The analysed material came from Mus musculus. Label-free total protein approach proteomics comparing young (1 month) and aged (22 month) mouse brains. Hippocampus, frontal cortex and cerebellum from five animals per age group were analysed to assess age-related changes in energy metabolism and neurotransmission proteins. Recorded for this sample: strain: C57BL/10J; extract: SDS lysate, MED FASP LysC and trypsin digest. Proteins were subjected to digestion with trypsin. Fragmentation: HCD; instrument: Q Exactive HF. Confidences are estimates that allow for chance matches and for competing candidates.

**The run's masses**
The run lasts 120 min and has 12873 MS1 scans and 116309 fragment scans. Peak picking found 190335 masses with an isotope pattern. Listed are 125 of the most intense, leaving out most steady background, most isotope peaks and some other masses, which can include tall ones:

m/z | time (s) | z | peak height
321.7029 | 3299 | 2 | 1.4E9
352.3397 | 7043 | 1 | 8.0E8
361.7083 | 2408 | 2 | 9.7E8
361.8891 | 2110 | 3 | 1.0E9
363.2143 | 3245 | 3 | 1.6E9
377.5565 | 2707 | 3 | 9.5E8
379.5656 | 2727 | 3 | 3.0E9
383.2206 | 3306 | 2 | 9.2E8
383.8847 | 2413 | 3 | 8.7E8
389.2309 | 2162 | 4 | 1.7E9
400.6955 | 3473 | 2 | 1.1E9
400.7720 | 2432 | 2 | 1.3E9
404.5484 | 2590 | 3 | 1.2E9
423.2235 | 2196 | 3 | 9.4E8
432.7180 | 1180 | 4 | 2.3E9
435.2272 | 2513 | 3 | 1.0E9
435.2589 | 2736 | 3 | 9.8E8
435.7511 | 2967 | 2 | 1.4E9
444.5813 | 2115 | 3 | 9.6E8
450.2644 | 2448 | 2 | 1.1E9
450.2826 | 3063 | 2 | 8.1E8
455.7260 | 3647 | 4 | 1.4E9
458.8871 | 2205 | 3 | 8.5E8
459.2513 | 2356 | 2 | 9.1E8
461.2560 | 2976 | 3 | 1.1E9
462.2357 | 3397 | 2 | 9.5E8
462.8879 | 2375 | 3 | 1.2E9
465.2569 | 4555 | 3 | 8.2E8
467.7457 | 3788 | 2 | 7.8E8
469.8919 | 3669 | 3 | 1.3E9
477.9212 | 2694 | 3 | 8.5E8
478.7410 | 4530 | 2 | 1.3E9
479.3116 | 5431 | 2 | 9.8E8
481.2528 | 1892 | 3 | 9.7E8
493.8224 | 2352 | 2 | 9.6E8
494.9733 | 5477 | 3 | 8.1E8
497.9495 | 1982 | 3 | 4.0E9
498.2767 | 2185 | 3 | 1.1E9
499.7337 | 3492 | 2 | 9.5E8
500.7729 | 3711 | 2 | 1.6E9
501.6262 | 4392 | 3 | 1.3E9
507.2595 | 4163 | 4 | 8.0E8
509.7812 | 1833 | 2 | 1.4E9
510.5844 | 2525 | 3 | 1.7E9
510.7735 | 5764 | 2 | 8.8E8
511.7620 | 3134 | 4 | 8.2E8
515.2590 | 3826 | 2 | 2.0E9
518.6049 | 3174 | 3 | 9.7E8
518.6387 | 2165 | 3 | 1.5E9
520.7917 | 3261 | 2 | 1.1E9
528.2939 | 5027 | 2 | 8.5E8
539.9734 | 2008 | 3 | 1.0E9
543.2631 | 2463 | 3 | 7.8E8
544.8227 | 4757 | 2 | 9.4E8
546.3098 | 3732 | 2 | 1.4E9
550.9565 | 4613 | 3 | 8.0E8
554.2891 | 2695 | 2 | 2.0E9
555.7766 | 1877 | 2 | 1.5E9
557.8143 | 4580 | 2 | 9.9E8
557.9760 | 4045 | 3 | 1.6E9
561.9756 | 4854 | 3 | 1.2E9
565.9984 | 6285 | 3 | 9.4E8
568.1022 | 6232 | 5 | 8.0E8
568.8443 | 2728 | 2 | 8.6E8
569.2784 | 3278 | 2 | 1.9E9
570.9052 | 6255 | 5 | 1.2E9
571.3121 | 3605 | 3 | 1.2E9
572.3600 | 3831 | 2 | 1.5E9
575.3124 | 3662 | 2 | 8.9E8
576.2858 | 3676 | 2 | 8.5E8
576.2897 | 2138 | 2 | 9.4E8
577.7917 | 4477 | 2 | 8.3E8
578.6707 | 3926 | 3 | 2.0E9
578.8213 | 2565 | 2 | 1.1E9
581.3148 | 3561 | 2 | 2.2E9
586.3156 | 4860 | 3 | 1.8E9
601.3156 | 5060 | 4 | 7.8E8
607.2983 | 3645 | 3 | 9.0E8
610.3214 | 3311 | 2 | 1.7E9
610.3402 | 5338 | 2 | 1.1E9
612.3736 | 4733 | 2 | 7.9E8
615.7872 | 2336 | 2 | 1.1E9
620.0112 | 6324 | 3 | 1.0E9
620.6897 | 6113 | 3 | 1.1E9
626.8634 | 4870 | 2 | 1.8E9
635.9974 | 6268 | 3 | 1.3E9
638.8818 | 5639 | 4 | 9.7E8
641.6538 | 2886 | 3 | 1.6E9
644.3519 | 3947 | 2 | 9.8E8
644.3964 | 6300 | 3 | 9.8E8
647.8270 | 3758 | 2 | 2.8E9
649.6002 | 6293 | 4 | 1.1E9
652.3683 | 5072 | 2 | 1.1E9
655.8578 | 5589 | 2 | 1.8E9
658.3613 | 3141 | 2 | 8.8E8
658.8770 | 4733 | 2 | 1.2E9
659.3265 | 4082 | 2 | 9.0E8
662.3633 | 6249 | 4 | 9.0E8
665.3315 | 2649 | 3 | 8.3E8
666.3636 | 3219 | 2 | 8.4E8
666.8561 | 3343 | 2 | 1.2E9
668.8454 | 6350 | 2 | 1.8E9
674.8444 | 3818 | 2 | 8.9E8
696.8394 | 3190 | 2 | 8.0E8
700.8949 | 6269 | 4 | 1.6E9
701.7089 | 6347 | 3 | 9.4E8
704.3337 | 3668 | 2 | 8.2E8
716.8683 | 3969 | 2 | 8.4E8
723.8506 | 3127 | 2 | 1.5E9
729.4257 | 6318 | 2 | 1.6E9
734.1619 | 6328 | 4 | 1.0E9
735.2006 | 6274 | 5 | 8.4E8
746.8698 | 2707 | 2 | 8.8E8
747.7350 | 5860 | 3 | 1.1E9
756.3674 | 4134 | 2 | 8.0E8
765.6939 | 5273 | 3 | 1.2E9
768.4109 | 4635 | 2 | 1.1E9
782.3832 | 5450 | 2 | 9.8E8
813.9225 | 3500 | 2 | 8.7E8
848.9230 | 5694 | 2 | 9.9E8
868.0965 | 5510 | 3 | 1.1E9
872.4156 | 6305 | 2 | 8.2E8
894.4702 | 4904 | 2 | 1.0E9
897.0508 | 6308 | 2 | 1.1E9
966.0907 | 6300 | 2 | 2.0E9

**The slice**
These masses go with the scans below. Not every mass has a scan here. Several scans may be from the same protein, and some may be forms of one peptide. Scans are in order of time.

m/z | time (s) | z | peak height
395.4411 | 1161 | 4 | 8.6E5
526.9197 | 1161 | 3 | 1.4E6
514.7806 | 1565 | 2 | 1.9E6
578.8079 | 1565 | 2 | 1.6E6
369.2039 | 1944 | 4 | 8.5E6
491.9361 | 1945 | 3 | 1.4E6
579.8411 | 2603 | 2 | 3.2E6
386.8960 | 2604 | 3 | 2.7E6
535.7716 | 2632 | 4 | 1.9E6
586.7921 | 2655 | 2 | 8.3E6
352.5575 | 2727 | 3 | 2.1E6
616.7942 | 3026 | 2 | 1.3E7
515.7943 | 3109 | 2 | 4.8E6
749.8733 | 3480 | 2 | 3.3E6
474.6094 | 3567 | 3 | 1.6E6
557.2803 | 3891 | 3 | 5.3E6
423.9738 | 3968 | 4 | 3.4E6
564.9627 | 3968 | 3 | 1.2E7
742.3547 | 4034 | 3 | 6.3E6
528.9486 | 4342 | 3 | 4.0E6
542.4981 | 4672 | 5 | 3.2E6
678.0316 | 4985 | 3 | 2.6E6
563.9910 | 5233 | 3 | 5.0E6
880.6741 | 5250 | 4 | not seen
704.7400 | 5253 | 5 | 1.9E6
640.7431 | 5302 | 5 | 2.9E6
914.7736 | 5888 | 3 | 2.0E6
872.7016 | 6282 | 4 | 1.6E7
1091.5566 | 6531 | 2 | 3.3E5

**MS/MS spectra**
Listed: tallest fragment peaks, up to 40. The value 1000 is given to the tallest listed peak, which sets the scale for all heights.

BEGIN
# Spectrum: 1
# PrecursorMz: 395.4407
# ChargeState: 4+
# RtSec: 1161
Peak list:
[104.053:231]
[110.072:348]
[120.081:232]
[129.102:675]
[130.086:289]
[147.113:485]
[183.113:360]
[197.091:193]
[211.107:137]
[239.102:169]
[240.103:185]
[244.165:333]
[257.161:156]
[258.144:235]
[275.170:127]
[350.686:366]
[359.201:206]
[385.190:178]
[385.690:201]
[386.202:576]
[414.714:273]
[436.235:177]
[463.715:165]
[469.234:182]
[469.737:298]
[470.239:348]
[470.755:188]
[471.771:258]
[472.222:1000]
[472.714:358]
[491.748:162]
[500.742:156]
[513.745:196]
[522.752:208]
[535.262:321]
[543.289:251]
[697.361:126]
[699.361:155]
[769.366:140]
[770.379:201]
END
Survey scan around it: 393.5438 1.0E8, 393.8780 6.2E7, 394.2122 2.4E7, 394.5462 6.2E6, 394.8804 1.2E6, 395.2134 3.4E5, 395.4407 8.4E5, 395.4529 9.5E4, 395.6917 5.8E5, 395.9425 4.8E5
Best hit: RSRWNQDTMEQK
Estimated confidence: confident, 99%
From: Splicing factor 1 (Sf1, Q64213)
What each peak is: 472.222 (b7^2), 129.102 (y1-18), 386.202 (y3-18), 147.113 (y1), 350.686 (b5^2), 535.262 (y4), 130.086 (y1-17), 414.714 (b6^2), 258.144 (y2-17), 104.053 (immonium M), 522.752 (b8^2), 513.745 (b8-18^2), 463.715 (b7-17^2), 257.161 (y2-18), 275.170 (y2)

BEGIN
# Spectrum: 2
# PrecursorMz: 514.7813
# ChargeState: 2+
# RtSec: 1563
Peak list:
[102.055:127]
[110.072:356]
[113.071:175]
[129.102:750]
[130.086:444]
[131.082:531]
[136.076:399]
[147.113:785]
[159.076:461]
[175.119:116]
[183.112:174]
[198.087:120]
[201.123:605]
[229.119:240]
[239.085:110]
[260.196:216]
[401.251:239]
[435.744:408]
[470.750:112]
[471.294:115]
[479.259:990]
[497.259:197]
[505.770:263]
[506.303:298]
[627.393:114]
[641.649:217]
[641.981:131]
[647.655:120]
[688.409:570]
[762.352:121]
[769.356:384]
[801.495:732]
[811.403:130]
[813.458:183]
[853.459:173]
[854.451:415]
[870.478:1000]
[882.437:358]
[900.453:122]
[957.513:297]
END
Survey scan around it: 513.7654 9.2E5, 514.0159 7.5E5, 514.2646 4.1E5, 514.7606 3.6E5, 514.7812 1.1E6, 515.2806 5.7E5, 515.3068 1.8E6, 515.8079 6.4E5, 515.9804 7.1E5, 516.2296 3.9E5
Best hit: ASGGERPNLK
Estimated confidence: confident, 99%
From: Ras-related protein Rab-1B (Rab1b, Q9D1G1)
What each peak is: 870.478 (y8), 479.259 (y9^2), 147.113 (y1), 129.102 (y1-18), 131.082 (a2), 159.076 (b2), 130.086 (y1-17), 854.451 (a9), 435.744 (y8^2), 769.356 (b8), 882.437 (b9), 957.513 (y9), 505.770 (precursor-18^2), 260.196 (y2), 813.458 (y7), 853.459 (y8-17), 102.055 (immonium E), 198.087 (b3-18), 471.294 (y4), 627.393 (y5), 470.750 (y9-17^2)

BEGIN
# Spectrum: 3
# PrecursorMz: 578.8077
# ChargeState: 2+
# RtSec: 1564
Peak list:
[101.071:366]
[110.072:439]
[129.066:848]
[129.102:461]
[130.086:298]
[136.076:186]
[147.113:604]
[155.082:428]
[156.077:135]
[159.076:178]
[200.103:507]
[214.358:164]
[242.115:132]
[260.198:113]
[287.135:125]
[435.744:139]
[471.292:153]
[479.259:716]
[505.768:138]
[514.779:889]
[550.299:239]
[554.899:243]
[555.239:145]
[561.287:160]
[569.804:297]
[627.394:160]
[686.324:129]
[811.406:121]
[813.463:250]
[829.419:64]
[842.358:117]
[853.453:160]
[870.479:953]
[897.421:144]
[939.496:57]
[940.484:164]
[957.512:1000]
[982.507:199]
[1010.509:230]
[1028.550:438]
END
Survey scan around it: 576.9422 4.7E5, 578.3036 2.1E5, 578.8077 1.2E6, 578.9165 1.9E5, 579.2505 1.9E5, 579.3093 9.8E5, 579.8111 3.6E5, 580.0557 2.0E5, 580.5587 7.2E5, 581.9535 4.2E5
Relative to scan 2, this peptide measures about 128.05 Da heavier. The two peak together, so the shorter may have broken off the longer in the ion source. Shared peaks include scan 2's y2, y4, y5, y7, y8, y8^2, y9 and y9^2. Moved by the same mass: that scan's b2 to 287.135 (b4 here), b8 to 897.421 (b10 here), b9 to 1010.509 (b11 here).
Best hit: GAASGGERPNLK
Estimated confidence: confident, 99%
From: Ras-related protein Rab-1B (Rab1b, Q9D1G1)
What each peak is: 957.512 (y9), 870.479 (y8), 514.779 (y10^2), 129.066 (b2), 479.259 (y9^2), 147.113 (y1), 200.103 (b3), 129.102 (y1-18), 1028.550 (y10), 101.071 (a2), 130.086 (y1-17), 569.804 (precursor-18^2), 813.463 (y7), 550.299 (y11^2), 1010.509 (b11), 982.507 (a11), 159.076 (internal AS), 940.484 (y9-17), 627.394 (y5), 853.453 (y8-17), 471.292 (y4), 897.421 (b10), 435.744 (y8^2), 505.768 (y10-18^2), 686.324 (b8), 287.135 (b4), 260.198 (y2), 939.496 (y9-18)

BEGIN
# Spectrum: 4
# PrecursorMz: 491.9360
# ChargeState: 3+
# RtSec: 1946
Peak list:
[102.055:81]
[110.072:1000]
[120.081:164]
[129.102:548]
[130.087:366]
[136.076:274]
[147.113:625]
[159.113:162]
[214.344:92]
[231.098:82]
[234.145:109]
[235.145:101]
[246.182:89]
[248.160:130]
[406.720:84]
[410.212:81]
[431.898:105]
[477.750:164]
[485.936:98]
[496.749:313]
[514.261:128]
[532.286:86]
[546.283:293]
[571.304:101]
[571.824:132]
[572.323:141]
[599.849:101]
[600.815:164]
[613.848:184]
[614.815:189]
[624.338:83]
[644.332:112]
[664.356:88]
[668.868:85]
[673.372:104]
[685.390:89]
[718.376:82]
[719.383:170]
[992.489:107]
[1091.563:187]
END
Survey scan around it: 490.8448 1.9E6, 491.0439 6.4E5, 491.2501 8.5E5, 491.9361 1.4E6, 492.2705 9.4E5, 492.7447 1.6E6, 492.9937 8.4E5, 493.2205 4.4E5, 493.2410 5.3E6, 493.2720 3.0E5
Best hit: HENLRNIDVHVK
Estimated confidence: probable, 90%
From: Leukocyte elastase inhibitor B (Serpinb1b, Q8VHP7)
What each peak is: 110.072 (immonium H), 147.113 (y1), 129.102 (y1-18), 130.087 (y1-17), 496.749 (b8^2), 546.283 (b9^2), 614.815 (b10^2), 1091.563 (b9), 992.489 (b8), 485.936 (precursor-18^3), 246.182 (y2), 664.356 (b11^2), 668.868 (y11^2), 102.055 (immonium E)

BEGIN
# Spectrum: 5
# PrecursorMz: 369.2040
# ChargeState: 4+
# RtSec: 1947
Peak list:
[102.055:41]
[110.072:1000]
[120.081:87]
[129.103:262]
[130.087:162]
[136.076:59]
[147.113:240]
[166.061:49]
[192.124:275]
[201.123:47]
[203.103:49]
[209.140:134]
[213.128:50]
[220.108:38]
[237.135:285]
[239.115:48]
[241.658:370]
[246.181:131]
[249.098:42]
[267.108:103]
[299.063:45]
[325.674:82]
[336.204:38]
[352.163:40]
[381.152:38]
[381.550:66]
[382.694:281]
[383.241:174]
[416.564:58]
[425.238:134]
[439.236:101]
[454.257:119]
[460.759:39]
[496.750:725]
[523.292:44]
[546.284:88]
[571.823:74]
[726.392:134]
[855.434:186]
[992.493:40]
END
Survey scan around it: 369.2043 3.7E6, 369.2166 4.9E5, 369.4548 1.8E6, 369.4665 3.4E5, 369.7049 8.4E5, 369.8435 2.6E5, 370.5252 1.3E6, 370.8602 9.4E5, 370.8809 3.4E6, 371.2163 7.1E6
The same neutral mass as scan 4, at another charge and at about the same time. Recurring here: scan 4's b8, b8^2, b9^2, y1 and y2.
Best hit: HENLRNIDVHVK
Estimated confidence: confident, 99%
From: Leukocyte elastase inhibitor B (Serpinb1b, Q8VHP7)
What each peak is: 110.072 (immonium H), 496.750 (b8^2), 241.658 (y4^2), 237.135 (internal VH), 382.694 (b6^2), 192.124 (y3^2), 129.103 (y1-18), 147.113 (y1), 383.241 (y3), 130.087 (y1-17), 209.140 (internal VH-28), 246.181 (y2), 267.108 (b2), 439.236 (b7^2), 546.284 (b9^2), 325.674 (b5^2), 239.115 (a2), 249.098 (b2-18), 102.055 (immonium E), 992.493 (b8), 352.163 (internal DVH), 381.152 (b3), 336.204 (internal VHV)

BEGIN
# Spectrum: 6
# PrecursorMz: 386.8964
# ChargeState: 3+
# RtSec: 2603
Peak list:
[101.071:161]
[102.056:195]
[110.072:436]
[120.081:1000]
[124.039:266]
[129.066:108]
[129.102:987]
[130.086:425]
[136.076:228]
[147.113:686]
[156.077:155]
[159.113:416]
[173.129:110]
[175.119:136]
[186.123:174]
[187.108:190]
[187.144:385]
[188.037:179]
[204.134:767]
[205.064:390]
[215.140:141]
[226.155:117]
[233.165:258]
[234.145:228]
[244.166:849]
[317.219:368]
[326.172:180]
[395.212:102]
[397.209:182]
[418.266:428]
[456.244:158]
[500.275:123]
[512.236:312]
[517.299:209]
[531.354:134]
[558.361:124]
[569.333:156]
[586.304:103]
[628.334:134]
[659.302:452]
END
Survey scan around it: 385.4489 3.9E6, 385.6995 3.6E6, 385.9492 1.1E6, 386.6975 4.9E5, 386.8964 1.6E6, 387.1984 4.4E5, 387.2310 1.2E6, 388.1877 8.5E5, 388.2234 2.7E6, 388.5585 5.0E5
Best hit: KIEEQLTLGK
Estimated confidence: confident, 99%
From: Leukocyte elastase inhibitor B (Serpinb1b, Q8VHP7)
What each peak is: 129.102 (y1-18), 204.134 (y2), 147.113 (y1), 418.266 (y4), 130.086 (y1-17), 159.113 (y3^2), 317.219 (y3), 102.056 (immonium E), 187.108 (y2-17), 186.123 (y2-18), 101.071 (immonium Q), 531.354 (y5), 628.334 (b5), 500.275 (b4)

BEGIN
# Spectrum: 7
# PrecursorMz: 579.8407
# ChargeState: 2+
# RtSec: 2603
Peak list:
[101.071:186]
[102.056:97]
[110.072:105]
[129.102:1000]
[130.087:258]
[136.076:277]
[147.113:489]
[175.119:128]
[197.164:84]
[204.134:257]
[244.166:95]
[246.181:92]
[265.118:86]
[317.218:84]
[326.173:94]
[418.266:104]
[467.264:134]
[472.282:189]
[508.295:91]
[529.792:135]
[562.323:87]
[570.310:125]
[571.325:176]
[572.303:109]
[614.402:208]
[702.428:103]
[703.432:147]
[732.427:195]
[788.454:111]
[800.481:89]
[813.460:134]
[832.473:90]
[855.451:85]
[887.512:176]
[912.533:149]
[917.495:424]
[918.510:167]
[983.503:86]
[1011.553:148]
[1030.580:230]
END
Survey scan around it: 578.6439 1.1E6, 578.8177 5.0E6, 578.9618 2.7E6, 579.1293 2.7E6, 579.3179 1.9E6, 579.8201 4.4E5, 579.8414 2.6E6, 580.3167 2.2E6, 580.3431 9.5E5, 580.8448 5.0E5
Same neutral mass as scan 6, at another charge and at about the same time. Recurring here: scan 6's y1, y2, y3 and y4.
Best hit: KIEEQLTLGK
Estimated confidence: confident, 99%
From: Leukocyte elastase inhibitor B (Serpinb1b, Q8VHP7)
What each peak is: 129.102 (y1-18), 147.113 (y1), 917.495 (y8), 130.087 (y1-17), 204.134 (y2), 1030.580 (y9), 101.071 (immonium Q), 571.325 (precursor-17^2), 788.454 (y7), 418.266 (y4), 102.056 (immonium E), 317.218 (y3)

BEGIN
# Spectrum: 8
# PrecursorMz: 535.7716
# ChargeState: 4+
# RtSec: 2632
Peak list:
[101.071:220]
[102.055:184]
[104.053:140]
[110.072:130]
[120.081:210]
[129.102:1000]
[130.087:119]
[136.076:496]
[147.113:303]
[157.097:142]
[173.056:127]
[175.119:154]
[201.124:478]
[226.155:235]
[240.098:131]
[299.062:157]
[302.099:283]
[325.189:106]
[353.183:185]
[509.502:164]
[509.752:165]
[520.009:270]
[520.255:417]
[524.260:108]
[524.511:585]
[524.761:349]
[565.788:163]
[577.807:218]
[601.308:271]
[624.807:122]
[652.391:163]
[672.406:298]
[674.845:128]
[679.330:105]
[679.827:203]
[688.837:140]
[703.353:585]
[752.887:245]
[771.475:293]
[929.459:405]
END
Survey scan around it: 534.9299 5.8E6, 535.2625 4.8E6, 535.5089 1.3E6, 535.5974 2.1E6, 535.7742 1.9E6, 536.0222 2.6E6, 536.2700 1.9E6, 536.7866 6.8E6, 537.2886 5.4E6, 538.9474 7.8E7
Best hit: GVYSTQVGFAGGHTRNPTYK
Estimated confidence: probable, 90%
From: Mitochondrial peptide methionine sulfoxide reductase (Msra, Q9D6Y7)
What each peak is: 129.102 (a2), 703.353 (y13^2), 136.076 (immonium Y), 147.113 (y1), 601.308 (y11^2), 752.887 (y14^2), 101.071 (immonium Q), 120.081 (immonium F), 565.788 (y10^2), 157.097 (b2), 110.072 (immonium H), 674.845 (y12^2), 130.087 (y1-17)

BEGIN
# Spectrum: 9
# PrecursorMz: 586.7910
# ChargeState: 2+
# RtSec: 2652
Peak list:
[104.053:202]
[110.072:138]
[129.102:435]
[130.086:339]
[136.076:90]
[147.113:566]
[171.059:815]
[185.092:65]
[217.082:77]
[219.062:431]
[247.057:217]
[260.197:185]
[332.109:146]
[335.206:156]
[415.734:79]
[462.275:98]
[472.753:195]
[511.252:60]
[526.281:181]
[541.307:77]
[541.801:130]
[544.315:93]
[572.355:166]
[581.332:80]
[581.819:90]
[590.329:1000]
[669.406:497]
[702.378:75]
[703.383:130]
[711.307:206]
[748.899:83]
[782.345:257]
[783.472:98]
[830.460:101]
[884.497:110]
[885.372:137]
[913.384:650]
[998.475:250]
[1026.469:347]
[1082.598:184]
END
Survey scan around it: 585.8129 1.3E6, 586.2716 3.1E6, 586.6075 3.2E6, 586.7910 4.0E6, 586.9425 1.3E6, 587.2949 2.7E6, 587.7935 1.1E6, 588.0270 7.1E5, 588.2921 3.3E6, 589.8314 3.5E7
Best hit: [Acetyl]-ADNPRDAMLK
Estimated confidence: confident, 99%
From: Septin-9 (Septin9, Q80UG5)
What each peak is: 913.384 (b8), 147.113 (y1), 129.102 (y1-18), 1026.469 (b9), 130.086 (y1-17), 782.345 (b7), 998.475 (a9), 711.307 (b6), 104.053 (immonium M), 472.753 (y8^2), 260.197 (y2), 830.460 (y7), 462.275 (y4), 415.734 (y7^2)

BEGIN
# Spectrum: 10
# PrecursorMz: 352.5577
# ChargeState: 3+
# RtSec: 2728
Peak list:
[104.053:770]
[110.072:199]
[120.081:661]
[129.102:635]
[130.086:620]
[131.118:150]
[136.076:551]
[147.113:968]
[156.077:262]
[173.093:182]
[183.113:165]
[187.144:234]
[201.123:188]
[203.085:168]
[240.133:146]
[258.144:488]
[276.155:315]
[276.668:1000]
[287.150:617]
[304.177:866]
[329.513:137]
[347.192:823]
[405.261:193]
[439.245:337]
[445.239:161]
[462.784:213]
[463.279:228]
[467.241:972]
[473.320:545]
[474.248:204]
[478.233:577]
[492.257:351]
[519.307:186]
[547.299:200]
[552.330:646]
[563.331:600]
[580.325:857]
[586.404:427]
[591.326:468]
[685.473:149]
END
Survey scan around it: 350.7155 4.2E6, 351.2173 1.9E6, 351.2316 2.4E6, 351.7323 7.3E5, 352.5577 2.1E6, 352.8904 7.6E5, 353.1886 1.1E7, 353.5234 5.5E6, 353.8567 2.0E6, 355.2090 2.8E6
Best hit: LQEVIGRLK
Estimated confidence: confident, 99%
From: Nesprin-2 (Syne2, Q6ZWQ0)
What each peak is: 147.113 (y1), 129.102 (y1-18), 130.086 (y1-17), 473.320 (y4), 586.404 (y5), 463.279 (y8-17^2), 462.784 (y8-18^2), 685.473 (y6)
Probable co-eluting peptide: FRYLMAEK [z=3] - 276.155 (y2), 304.177 (b2), 347.192 (y3), 467.241 (b3), 478.233 (y4), 580.325 (b4)

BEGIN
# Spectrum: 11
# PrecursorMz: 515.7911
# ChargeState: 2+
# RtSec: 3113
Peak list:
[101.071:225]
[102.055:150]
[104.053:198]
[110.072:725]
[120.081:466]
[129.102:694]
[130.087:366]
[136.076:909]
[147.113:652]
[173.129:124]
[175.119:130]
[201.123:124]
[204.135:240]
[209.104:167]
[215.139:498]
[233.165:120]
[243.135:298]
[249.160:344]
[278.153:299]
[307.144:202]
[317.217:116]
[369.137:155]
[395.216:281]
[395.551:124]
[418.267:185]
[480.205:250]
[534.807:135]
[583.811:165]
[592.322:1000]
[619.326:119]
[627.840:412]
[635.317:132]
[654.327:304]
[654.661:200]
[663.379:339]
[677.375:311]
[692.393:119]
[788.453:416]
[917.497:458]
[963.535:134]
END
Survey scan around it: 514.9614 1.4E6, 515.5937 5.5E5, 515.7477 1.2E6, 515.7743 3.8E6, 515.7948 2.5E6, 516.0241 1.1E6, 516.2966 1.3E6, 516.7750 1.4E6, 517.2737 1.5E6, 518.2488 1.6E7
Compared with scan 7, the neutral mass is about 128.10 Da lighter. Recurring here: that scan's y1, y2, y3, y4, y7 and y8.
Best hit: IEEQLTLGK
Estimated confidence: probable, 90%
From: Leukocyte elastase inhibitor B (Serpinb1b, Q8VHP7)
What each peak is: 129.102 (y1-18), 147.113 (y1), 215.139 (a2), 917.497 (y8), 788.453 (y7), 130.087 (y1-17), 243.135 (b2), 204.135 (y2), 101.071 (immonium Q), 418.267 (y4), 102.055 (immonium E), 201.123 (y4-17^2), 317.217 (y3)

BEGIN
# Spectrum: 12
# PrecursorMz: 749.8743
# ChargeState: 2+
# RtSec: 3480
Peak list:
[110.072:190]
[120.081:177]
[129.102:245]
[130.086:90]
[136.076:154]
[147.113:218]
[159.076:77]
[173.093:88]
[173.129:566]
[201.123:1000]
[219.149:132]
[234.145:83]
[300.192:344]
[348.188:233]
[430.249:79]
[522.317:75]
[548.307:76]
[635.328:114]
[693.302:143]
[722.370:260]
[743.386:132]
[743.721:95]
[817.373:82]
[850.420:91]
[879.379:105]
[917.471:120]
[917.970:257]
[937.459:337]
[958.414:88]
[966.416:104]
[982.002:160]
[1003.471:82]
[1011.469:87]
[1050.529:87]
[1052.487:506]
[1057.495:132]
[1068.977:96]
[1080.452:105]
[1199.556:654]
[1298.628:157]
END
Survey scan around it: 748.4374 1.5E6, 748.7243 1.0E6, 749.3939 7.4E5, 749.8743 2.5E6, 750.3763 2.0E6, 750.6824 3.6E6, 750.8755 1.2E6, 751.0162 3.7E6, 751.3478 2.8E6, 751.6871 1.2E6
Best hit: SLVFDSQSSSISNK
Estimated confidence: confident, 99%
From: Aminopeptidase N (Anpep, P97449)
What each peak is: 201.123 (b2), 1199.556 (y11), 173.129 (a2), 1052.487 (y10), 300.192 (b3), 937.459 (y9), 722.370 (y7), 129.102 (y1-18), 348.188 (y3), 147.113 (y1), 120.081 (immonium F), 1298.628 (y12), 850.420 (y8), 130.086 (y1-17), 548.307 (y5)

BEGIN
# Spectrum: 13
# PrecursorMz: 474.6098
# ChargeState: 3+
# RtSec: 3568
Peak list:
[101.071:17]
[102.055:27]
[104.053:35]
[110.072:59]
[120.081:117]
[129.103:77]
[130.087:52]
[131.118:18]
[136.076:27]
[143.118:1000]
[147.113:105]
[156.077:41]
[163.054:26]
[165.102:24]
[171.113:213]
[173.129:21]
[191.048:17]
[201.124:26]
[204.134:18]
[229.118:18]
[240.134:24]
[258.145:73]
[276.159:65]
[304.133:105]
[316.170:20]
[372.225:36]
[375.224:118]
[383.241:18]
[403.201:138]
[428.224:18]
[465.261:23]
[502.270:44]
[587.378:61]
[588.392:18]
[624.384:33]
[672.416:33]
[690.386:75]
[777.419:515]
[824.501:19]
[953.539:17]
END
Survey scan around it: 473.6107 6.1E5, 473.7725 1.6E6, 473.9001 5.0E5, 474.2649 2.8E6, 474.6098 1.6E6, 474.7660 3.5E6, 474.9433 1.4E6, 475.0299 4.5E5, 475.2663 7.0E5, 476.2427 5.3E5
Best hit: IQQVETVLQHVK
Estimated confidence: probable, 90%
From: Nesprin-2 (Syne2, Q6ZWQ0)
What each peak is: 147.113 (y1), 129.103 (y1-18), 110.072 (immonium H), 130.087 (y1-17), 624.384 (y5), 102.055 (immonium E), 824.501 (y7), 383.241 (y3), 953.539 (y8), 101.071 (immonium Q)

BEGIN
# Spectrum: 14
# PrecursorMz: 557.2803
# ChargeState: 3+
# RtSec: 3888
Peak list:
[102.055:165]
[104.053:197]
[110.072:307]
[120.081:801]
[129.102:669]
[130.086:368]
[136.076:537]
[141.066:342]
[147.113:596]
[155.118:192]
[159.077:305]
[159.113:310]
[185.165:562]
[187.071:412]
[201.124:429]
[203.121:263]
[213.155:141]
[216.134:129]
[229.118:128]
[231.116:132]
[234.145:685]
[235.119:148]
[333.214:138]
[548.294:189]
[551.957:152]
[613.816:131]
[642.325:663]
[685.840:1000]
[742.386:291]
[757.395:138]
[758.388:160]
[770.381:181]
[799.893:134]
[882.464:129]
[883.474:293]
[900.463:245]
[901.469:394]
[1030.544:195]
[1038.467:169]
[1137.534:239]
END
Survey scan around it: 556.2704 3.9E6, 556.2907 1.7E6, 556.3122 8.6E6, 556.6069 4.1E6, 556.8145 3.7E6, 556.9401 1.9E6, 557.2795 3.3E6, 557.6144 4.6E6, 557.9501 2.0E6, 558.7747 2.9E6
Best hit: ADLSGMSGSRDLFVSK
Estimated confidence: confident, 99%
From: Leukocyte elastase inhibitor B (Serpinb1b, Q8VHP7)
What each peak is: 685.840 (y13^2), 120.081 (immonium F), 234.145 (y2), 129.102 (y1-18), 642.325 (y12^2), 147.113 (y1), 201.124 (internal LS), 187.071 (b2), 130.086 (y1-17), 159.077 (a2), 742.386 (y14^2), 104.053 (immonium M), 548.294 (y10^2), 333.214 (y3), 799.893 (y15^2), 613.816 (y11^2), 216.134 (y2-18), 229.118 (internal DL)

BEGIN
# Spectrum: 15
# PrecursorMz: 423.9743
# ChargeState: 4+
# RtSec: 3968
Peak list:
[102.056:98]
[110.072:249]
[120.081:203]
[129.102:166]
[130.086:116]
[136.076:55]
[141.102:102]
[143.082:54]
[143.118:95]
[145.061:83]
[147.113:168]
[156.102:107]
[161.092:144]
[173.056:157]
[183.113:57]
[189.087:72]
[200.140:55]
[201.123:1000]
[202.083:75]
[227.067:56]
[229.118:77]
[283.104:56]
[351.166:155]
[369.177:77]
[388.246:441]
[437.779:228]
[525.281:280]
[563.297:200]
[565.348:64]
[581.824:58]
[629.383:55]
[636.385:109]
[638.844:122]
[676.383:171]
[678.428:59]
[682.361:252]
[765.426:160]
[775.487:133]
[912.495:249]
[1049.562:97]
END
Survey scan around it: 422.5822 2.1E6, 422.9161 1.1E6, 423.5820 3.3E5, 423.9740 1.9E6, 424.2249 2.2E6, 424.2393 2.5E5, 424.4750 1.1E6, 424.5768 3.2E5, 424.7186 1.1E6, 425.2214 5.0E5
Best hit: DITSNIHFEAYRVK
Estimated confidence: confident, 99%
From: Septin-9 (Septin9, Q80UG5)
What each peak is: 201.123 (a2), 525.281 (y8^2), 682.361 (y11^2), 912.495 (y7), 110.072 (immonium H), 120.081 (immonium F), 147.113 (y1), 129.102 (y1-18), 765.426 (y6), 161.092 (internal TS-28), 638.844 (y10^2), 130.086 (y1-17), 636.385 (y5), 102.056 (immonium E), 1049.562 (y8), 229.118 (b2), 202.083 (internal SN), 189.087 (internal TS), 565.348 (y4), 581.824 (y9^2), 136.076 (immonium Y)

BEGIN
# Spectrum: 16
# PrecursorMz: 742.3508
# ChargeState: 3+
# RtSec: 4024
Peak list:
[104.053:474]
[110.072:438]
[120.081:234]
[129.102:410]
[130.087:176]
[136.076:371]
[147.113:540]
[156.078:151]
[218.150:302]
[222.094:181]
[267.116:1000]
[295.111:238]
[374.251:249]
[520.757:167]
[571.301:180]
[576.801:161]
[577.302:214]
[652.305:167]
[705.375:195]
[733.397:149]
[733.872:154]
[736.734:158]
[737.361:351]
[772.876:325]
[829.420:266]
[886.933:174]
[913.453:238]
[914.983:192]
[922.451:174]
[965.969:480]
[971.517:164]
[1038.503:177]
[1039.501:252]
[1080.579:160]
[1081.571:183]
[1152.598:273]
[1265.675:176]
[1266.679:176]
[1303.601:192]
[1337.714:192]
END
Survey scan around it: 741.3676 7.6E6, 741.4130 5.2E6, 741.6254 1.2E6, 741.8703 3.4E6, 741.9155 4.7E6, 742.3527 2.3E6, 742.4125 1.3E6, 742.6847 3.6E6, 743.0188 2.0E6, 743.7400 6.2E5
Best hit: MYSADLAAVDFQHASEDARK
Estimated confidence: probable, 90%
From: Leukocyte elastase inhibitor B (Serpinb1b, Q8VHP7)
What each peak is: 267.116 (a2), 147.113 (y1), 965.969 (y18^2), 104.053 (immonium M), 110.072 (immonium H), 129.102 (y1-18), 136.076 (immonium Y), 737.361 (y13^2), 772.876 (y14^2), 829.420 (y15^2), 374.251 (y3), 295.111 (b2), 913.453 (y8), 120.081 (immonium F), 1303.601 (y11), 1038.503 (y19-18^2), 130.087 (y1-17), 886.933 (y16^2), 652.305 (y11^2)

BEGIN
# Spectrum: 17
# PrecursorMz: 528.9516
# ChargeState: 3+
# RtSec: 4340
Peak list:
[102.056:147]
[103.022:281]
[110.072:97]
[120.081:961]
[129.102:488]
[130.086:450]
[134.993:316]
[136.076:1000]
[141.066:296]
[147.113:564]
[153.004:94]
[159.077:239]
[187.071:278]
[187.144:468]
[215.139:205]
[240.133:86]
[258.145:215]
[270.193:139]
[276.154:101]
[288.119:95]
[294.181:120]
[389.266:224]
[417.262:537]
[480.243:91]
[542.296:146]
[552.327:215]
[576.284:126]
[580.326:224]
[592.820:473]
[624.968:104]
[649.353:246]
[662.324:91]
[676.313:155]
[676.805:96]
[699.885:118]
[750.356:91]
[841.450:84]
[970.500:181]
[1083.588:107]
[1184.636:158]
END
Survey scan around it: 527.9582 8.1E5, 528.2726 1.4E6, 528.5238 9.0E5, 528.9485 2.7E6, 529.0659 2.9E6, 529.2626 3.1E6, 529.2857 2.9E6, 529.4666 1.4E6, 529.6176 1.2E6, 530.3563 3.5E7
Best hit: ADTLTLEERVYFK
Estimated confidence: probable, 90%
From: Septin-9 (Septin9, Q80UG5)
What each peak is: 136.076 (immonium Y), 120.081 (immonium F), 147.113 (y1), 129.102 (y1-18), 592.820 (y9^2), 187.144 (internal TL-28), 130.086 (y1-17), 187.071 (b2), 159.077 (a2), 215.139 (internal TL), 970.500 (y7), 1184.636 (y9), 102.056 (immonium E), 542.296 (y8^2), 294.181 (y2), 699.885 (y11^2), 1083.588 (y8), 288.119 (b3), 841.450 (y6)

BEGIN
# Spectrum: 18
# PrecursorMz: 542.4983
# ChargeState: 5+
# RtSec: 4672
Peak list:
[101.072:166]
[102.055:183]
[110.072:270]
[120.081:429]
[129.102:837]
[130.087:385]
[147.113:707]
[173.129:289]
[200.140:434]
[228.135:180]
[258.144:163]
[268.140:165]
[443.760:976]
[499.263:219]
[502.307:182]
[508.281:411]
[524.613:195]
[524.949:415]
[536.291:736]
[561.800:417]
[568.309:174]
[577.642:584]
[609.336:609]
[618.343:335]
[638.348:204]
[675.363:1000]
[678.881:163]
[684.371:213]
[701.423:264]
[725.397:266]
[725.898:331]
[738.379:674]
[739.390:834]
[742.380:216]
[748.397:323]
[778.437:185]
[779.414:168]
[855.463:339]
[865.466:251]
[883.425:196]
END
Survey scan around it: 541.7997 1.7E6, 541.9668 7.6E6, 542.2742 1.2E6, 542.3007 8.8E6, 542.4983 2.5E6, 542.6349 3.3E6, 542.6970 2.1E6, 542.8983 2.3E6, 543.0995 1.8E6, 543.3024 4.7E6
Best hit: TGHAEVVRVVYRPEHISFEELLK
Estimated confidence: possible, 60%
From: Mitochondrial peptide methionine sulfoxide reductase (Msra, Q9D6Y7), if the peptide is right
What each peak is: 129.102 (y1-18), 147.113 (y1), 577.642 (b15^3), 120.081 (immonium F), 130.087 (y1-17), 110.072 (immonium H), 865.466 (y7), 778.437 (y6), 102.055 (immonium E), 268.140 (a3)

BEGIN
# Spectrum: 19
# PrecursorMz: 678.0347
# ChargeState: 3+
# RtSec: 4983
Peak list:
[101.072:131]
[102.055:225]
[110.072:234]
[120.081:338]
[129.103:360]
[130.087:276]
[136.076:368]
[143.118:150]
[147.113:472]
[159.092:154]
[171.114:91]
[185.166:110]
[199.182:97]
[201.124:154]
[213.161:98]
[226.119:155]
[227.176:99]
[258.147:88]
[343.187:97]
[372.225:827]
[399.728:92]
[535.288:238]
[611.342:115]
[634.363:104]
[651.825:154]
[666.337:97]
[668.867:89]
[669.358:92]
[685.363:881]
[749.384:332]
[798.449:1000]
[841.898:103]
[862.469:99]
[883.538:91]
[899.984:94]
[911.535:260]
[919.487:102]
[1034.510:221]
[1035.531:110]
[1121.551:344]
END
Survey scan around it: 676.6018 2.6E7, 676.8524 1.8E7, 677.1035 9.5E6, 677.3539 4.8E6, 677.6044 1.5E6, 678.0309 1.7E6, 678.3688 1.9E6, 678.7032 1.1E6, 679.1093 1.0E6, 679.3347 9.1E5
Best hit: QRITADLLSN[Deamidated]GIDVYPQK
Estimated confidence: probable, 85%
From: Septin-9 (Septin9, Q80UG5)
What each peak is: 798.449 (b7), 685.363 (b6), 372.225 (y3), 147.113 (y1), 136.076 (immonium Y), 129.103 (y1-18), 1121.551 (y10), 749.384 (y6), 130.087 (y1-17), 911.535 (b8), 535.288 (y4), 1034.510 (y9), 226.119 (internal PQ), 201.124 (internal LS), 143.118 (internal GI-28), 101.072 (a1), 634.363 (y5), 919.487 (y8), 227.176 (internal LL), 862.469 (y7), 343.187 (b6^2), 199.182 (internal LL-28), 399.728 (b7^2), 171.114 (internal GI), 883.538 (a8), 258.147 (y2-17)

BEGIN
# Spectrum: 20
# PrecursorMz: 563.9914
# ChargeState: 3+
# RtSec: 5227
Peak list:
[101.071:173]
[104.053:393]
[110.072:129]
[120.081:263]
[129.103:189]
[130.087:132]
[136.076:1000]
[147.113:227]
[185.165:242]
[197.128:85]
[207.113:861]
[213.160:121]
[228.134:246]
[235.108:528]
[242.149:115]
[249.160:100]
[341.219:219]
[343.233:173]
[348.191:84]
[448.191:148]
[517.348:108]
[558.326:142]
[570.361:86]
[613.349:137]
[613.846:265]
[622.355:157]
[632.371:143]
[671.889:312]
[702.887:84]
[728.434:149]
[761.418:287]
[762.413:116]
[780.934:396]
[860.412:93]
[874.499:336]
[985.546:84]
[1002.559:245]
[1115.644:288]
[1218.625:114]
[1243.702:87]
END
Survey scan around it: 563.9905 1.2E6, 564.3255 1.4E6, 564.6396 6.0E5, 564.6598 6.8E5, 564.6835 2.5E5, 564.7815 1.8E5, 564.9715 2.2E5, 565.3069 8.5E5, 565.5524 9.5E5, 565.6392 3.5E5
Best hit: AYIVQLQIEDLTRK
Estimated confidence: confident, 99%
From: Splicing factor 1 (Sf1, Q64213)
What each peak is: 136.076 (immonium Y), 207.113 (a2), 235.108 (b2), 874.499 (y7), 671.889 (y11^2), 1115.644 (y9), 761.418 (y6), 613.846 (y10-17^2), 228.134 (internal VQ), 1002.559 (y8), 185.165 (internal IV-28), 147.113 (y1), 341.219 (internal IVQ), 129.103 (y1-18), 101.071 (immonium Q), 622.355 (y10^2), 728.434 (y12^2), 632.371 (y5), 558.326 (y9^2), 613.349 (y10-18^2), 130.087 (y1-17), 213.160 (internal IV), 242.149 (internal QL), 517.348 (y4), 1243.702 (y10), 348.191 (b3)

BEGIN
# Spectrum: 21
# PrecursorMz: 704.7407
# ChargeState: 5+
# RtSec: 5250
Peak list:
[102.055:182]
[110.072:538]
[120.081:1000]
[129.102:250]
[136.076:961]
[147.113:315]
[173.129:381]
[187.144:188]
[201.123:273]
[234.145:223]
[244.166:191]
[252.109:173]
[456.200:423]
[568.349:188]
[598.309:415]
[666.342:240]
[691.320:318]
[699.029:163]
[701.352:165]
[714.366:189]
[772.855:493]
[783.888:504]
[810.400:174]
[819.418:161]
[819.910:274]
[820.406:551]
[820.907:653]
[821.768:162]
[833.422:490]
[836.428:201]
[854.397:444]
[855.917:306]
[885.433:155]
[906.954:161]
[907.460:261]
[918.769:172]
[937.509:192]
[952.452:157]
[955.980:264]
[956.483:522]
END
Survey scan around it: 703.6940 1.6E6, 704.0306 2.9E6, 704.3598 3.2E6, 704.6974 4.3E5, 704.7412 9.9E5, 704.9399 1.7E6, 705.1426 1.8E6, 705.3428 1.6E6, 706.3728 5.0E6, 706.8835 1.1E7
Best hit: HNFGPITTDIREGQVFYYAEDYHQQYLSK
Estimated confidence: probable, 90%
From: Mitochondrial peptide methionine sulfoxide reductase (Msra, Q9D6Y7)
What each peak is: 120.081 (immonium F), 136.076 (immonium Y), 110.072 (immonium H), 783.888 (b14^2), 772.855 (y12^2), 833.422 (b15^2), 456.200 (b4), 173.129 (internal LS-28), 691.320 (y11^2), 147.113 (y1), 201.123 (internal LS), 907.460 (b16^2 iso1), 129.102 (y1-18), 666.342 (b6), 234.145 (y2), 102.055 (immonium E), 252.109 (b2), 906.954 (b16^2)

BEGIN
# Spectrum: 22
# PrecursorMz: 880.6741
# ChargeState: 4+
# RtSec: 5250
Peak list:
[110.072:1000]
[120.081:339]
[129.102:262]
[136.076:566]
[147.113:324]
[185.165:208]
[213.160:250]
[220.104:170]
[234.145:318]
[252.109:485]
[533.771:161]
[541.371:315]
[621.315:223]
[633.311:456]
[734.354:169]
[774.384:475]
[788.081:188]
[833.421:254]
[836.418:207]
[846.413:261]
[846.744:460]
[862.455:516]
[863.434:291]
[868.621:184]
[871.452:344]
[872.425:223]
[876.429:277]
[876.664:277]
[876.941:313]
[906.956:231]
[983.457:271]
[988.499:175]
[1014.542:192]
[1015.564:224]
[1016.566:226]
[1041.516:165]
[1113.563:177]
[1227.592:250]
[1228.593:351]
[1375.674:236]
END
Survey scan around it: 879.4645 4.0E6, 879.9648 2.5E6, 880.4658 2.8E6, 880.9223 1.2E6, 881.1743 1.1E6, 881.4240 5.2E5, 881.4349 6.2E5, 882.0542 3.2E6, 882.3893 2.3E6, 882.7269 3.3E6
Same neutral mass as scan 21, in a different charge state and at about the same time. Shared peaks include scan 21's b2, b15^2, b16^2, y1 and y2.
Best hit: HNFGPITTDIREGQVFYYAEDYHQQYLSK
Estimated confidence: probable, 90%
From: Mitochondrial peptide methionine sulfoxide reductase (Msra, Q9D6Y7)
What each peak is: 110.072 (immonium H), 136.076 (immonium Y), 252.109 (b2), 846.744 (y20^3 iso1), 120.081 (immonium F), 147.113 (y1), 234.145 (y2), 983.457 (b9), 129.102 (y1-18), 846.413 (y20^3), 833.421 (b15^2), 906.956 (b16^2), 533.771 (y8^2)

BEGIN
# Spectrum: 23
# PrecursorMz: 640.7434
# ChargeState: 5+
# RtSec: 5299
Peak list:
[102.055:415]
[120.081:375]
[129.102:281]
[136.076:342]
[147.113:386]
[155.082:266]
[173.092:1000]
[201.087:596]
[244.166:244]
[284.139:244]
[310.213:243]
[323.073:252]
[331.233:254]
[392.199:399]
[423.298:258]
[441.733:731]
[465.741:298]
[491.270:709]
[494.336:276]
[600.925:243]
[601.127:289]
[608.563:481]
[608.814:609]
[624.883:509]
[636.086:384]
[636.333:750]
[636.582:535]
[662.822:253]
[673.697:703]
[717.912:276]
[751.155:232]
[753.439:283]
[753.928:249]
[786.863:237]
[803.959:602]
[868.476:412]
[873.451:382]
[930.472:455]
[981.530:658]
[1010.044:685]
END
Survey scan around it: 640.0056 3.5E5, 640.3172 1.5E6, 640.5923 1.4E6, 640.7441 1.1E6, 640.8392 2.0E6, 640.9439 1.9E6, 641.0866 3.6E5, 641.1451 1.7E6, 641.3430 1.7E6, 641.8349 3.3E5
Best hit: AEPSSFRAHVVPWETAADVRQHLQQVLK
Estimated confidence: probable, 90%
From: Phosphoethanolamine/phosphocholine phosphatase (Phospho1, Q8R2H9)
What each peak is: 173.092 (a2), 673.697 (y17^3), 1010.044 (y17^2), 803.959 (y14^2), 201.087 (b2), 624.883 (y10^2), 102.055 (immonium E), 868.476 (y15^2), 147.113 (y1), 120.081 (immonium F), 129.102 (y1-18), 717.912 (y12^2), 244.166 (y4^2)

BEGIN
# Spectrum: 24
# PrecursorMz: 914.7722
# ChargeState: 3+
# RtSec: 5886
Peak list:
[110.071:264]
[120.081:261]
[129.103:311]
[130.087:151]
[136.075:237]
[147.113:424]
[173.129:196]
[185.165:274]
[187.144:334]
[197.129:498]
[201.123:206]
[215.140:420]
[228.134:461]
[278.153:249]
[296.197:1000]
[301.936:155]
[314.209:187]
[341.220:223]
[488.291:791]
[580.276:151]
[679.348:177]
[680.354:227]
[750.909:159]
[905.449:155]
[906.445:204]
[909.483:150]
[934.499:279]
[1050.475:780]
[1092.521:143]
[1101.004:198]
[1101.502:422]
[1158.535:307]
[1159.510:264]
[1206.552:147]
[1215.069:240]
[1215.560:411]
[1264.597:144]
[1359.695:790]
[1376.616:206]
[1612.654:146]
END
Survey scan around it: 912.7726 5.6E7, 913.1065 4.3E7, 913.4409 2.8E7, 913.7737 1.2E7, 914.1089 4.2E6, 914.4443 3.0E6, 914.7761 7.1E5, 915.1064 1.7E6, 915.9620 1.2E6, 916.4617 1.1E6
Best hit: LTVIDTPGFGDHINNENCWQPIMK
Estimated confidence: probable, 90%
From: Septin-9 (Septin9, Q80UG5)
What each peak is: 296.197 (b3-18), 488.291 (y4), 1050.475 (y18^2), 197.129 (b2-18), 228.134 (internal IN), 147.113 (y1), 1101.502 (y19^2 iso1), 215.140 (b2), 1215.560 (y21^2 iso1), 187.144 (a2), 129.103 (y1-18), 1158.535 (y20^2), 110.071 (immonium H), 120.081 (immonium F), 278.153 (y2), 1215.069 (y21^2), 1376.616 (y11), 201.123 (internal TV), 1101.004 (y19^2), 173.129 (internal TV-28), 314.209 (b3), 905.449 (y7), 130.087 (y1-17), 1206.552 (y21-17^2), 1264.597 (y22^2)

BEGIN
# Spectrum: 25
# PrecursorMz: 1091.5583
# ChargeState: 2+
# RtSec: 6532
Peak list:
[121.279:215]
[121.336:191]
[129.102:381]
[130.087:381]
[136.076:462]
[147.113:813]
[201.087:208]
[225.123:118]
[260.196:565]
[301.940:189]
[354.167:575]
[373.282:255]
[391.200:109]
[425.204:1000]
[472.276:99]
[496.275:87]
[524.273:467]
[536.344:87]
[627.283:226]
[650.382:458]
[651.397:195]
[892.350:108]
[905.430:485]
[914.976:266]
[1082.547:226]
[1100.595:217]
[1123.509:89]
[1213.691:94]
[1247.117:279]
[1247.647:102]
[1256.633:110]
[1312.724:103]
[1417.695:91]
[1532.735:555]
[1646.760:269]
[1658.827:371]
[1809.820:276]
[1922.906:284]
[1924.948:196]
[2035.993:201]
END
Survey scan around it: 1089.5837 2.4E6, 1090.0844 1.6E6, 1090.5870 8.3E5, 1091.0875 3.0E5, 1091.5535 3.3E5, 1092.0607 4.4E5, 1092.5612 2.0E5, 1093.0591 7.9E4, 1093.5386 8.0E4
Best hit: no reliable match

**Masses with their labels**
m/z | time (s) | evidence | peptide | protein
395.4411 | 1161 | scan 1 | RSRWNQDTMEQK | Sf1
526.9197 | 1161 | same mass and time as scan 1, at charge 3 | RSRWNQDTMEQK | Sf1
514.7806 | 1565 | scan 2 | ASGGERPNLK | Rab1b
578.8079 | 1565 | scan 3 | GAASGGERPNLK | Rab1b
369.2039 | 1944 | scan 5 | HENLRNIDVHVK | Serpinb1b
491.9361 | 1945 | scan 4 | HENLRNIDVHVK | Serpinb1b
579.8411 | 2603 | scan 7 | KIEEQLTLGK | Serpinb1b
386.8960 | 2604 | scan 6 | KIEEQLTLGK | Serpinb1b
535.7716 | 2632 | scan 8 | GVYSTQVGFAGGHTRNPTYK | Msra
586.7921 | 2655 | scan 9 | [Acetyl]-ADNPRDAMLK | Septin9
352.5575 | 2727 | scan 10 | LQEVIGRLK | Syne2
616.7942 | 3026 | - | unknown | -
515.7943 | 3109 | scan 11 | IEEQLTLGK | Serpinb1b
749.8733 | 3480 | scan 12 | SLVFDSQSSSISNK | Anpep
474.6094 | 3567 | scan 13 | IQQVETVLQHVK | Syne2
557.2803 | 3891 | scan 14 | ADLSGMSGSRDLFVSK | Serpinb1b
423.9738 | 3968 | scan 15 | DITSNIHFEAYRVK | Septin9
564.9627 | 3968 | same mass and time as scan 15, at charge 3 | DITSNIHFEAYRVK | Septin9
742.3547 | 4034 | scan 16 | MYSADLAAVDFQHASEDARK | Serpinb1b
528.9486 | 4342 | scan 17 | ADTLTLEERVYFK | Septin9
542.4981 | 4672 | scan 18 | TGHAEVVRVVYRPEHISFEELLK (uncertain) | Msra, if the peptide is right
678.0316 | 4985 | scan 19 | QRITADLLSN[Deamidated]GIDVYPQK | Septin9
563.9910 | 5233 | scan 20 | AYIVQLQIEDLTRK | Sf1
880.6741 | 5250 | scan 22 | HNFGPITTDIREGQVFYYAEDYHQQYLSK | Msra
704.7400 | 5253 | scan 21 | HNFGPITTDIREGQVFYYAEDYHQQYLSK | Msra
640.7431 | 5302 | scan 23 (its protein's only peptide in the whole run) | AEPSSFRAHVVPWETAADVRQHLQQVLK | Phospho1 (rests on one peptide)
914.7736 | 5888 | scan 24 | LTVIDTPGFGDHINNENCWQPIMK | Septin9
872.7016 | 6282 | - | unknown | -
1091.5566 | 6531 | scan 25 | unknown | -

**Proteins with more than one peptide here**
- Scans 1 and 20: 2 peptides of Splicing factor 1 (Sf1, Q64213). These scans cover residues 19-30 and 51-64 of its 653 residues.
- Scans 2 and 3: 2 peptides of Ras-related protein Rab-1B (Rab1b, Q9D1G1). These scans cover residues 176-187 of its 201 residues.
- Scans 4, 5, 6, 7, 11, 14 and 16: 5 peptides of Leukocyte elastase inhibitor B (Serpinb1b, Q8VHP7). These scans cover residues 111-130, 245-254, 261-272 and 302-317 of its 382 residues.
- Scans 8, 21 and 22: 2 peptides of Mitochondrial peptide methionine sulfoxide reductase (Msra, Q9D6Y7). These scans cover residues 85-104 and 184-212 of its 233 residues. Scan 18 may belong here too.
- Scans 9, 15, 17, 19 and 24: 5 peptides of Septin-9 (Septin9, Q80UG5). These scans cover residues 251-260, 356-379, 444-474 and 548-561 of its 583 residues.
- Scans 10 and 13: 2 peptides of Nesprin-2 (Syne2, Q6ZWQ0). These scans cover residues 1881-1892 and 5323-5331 of its 6874 residues.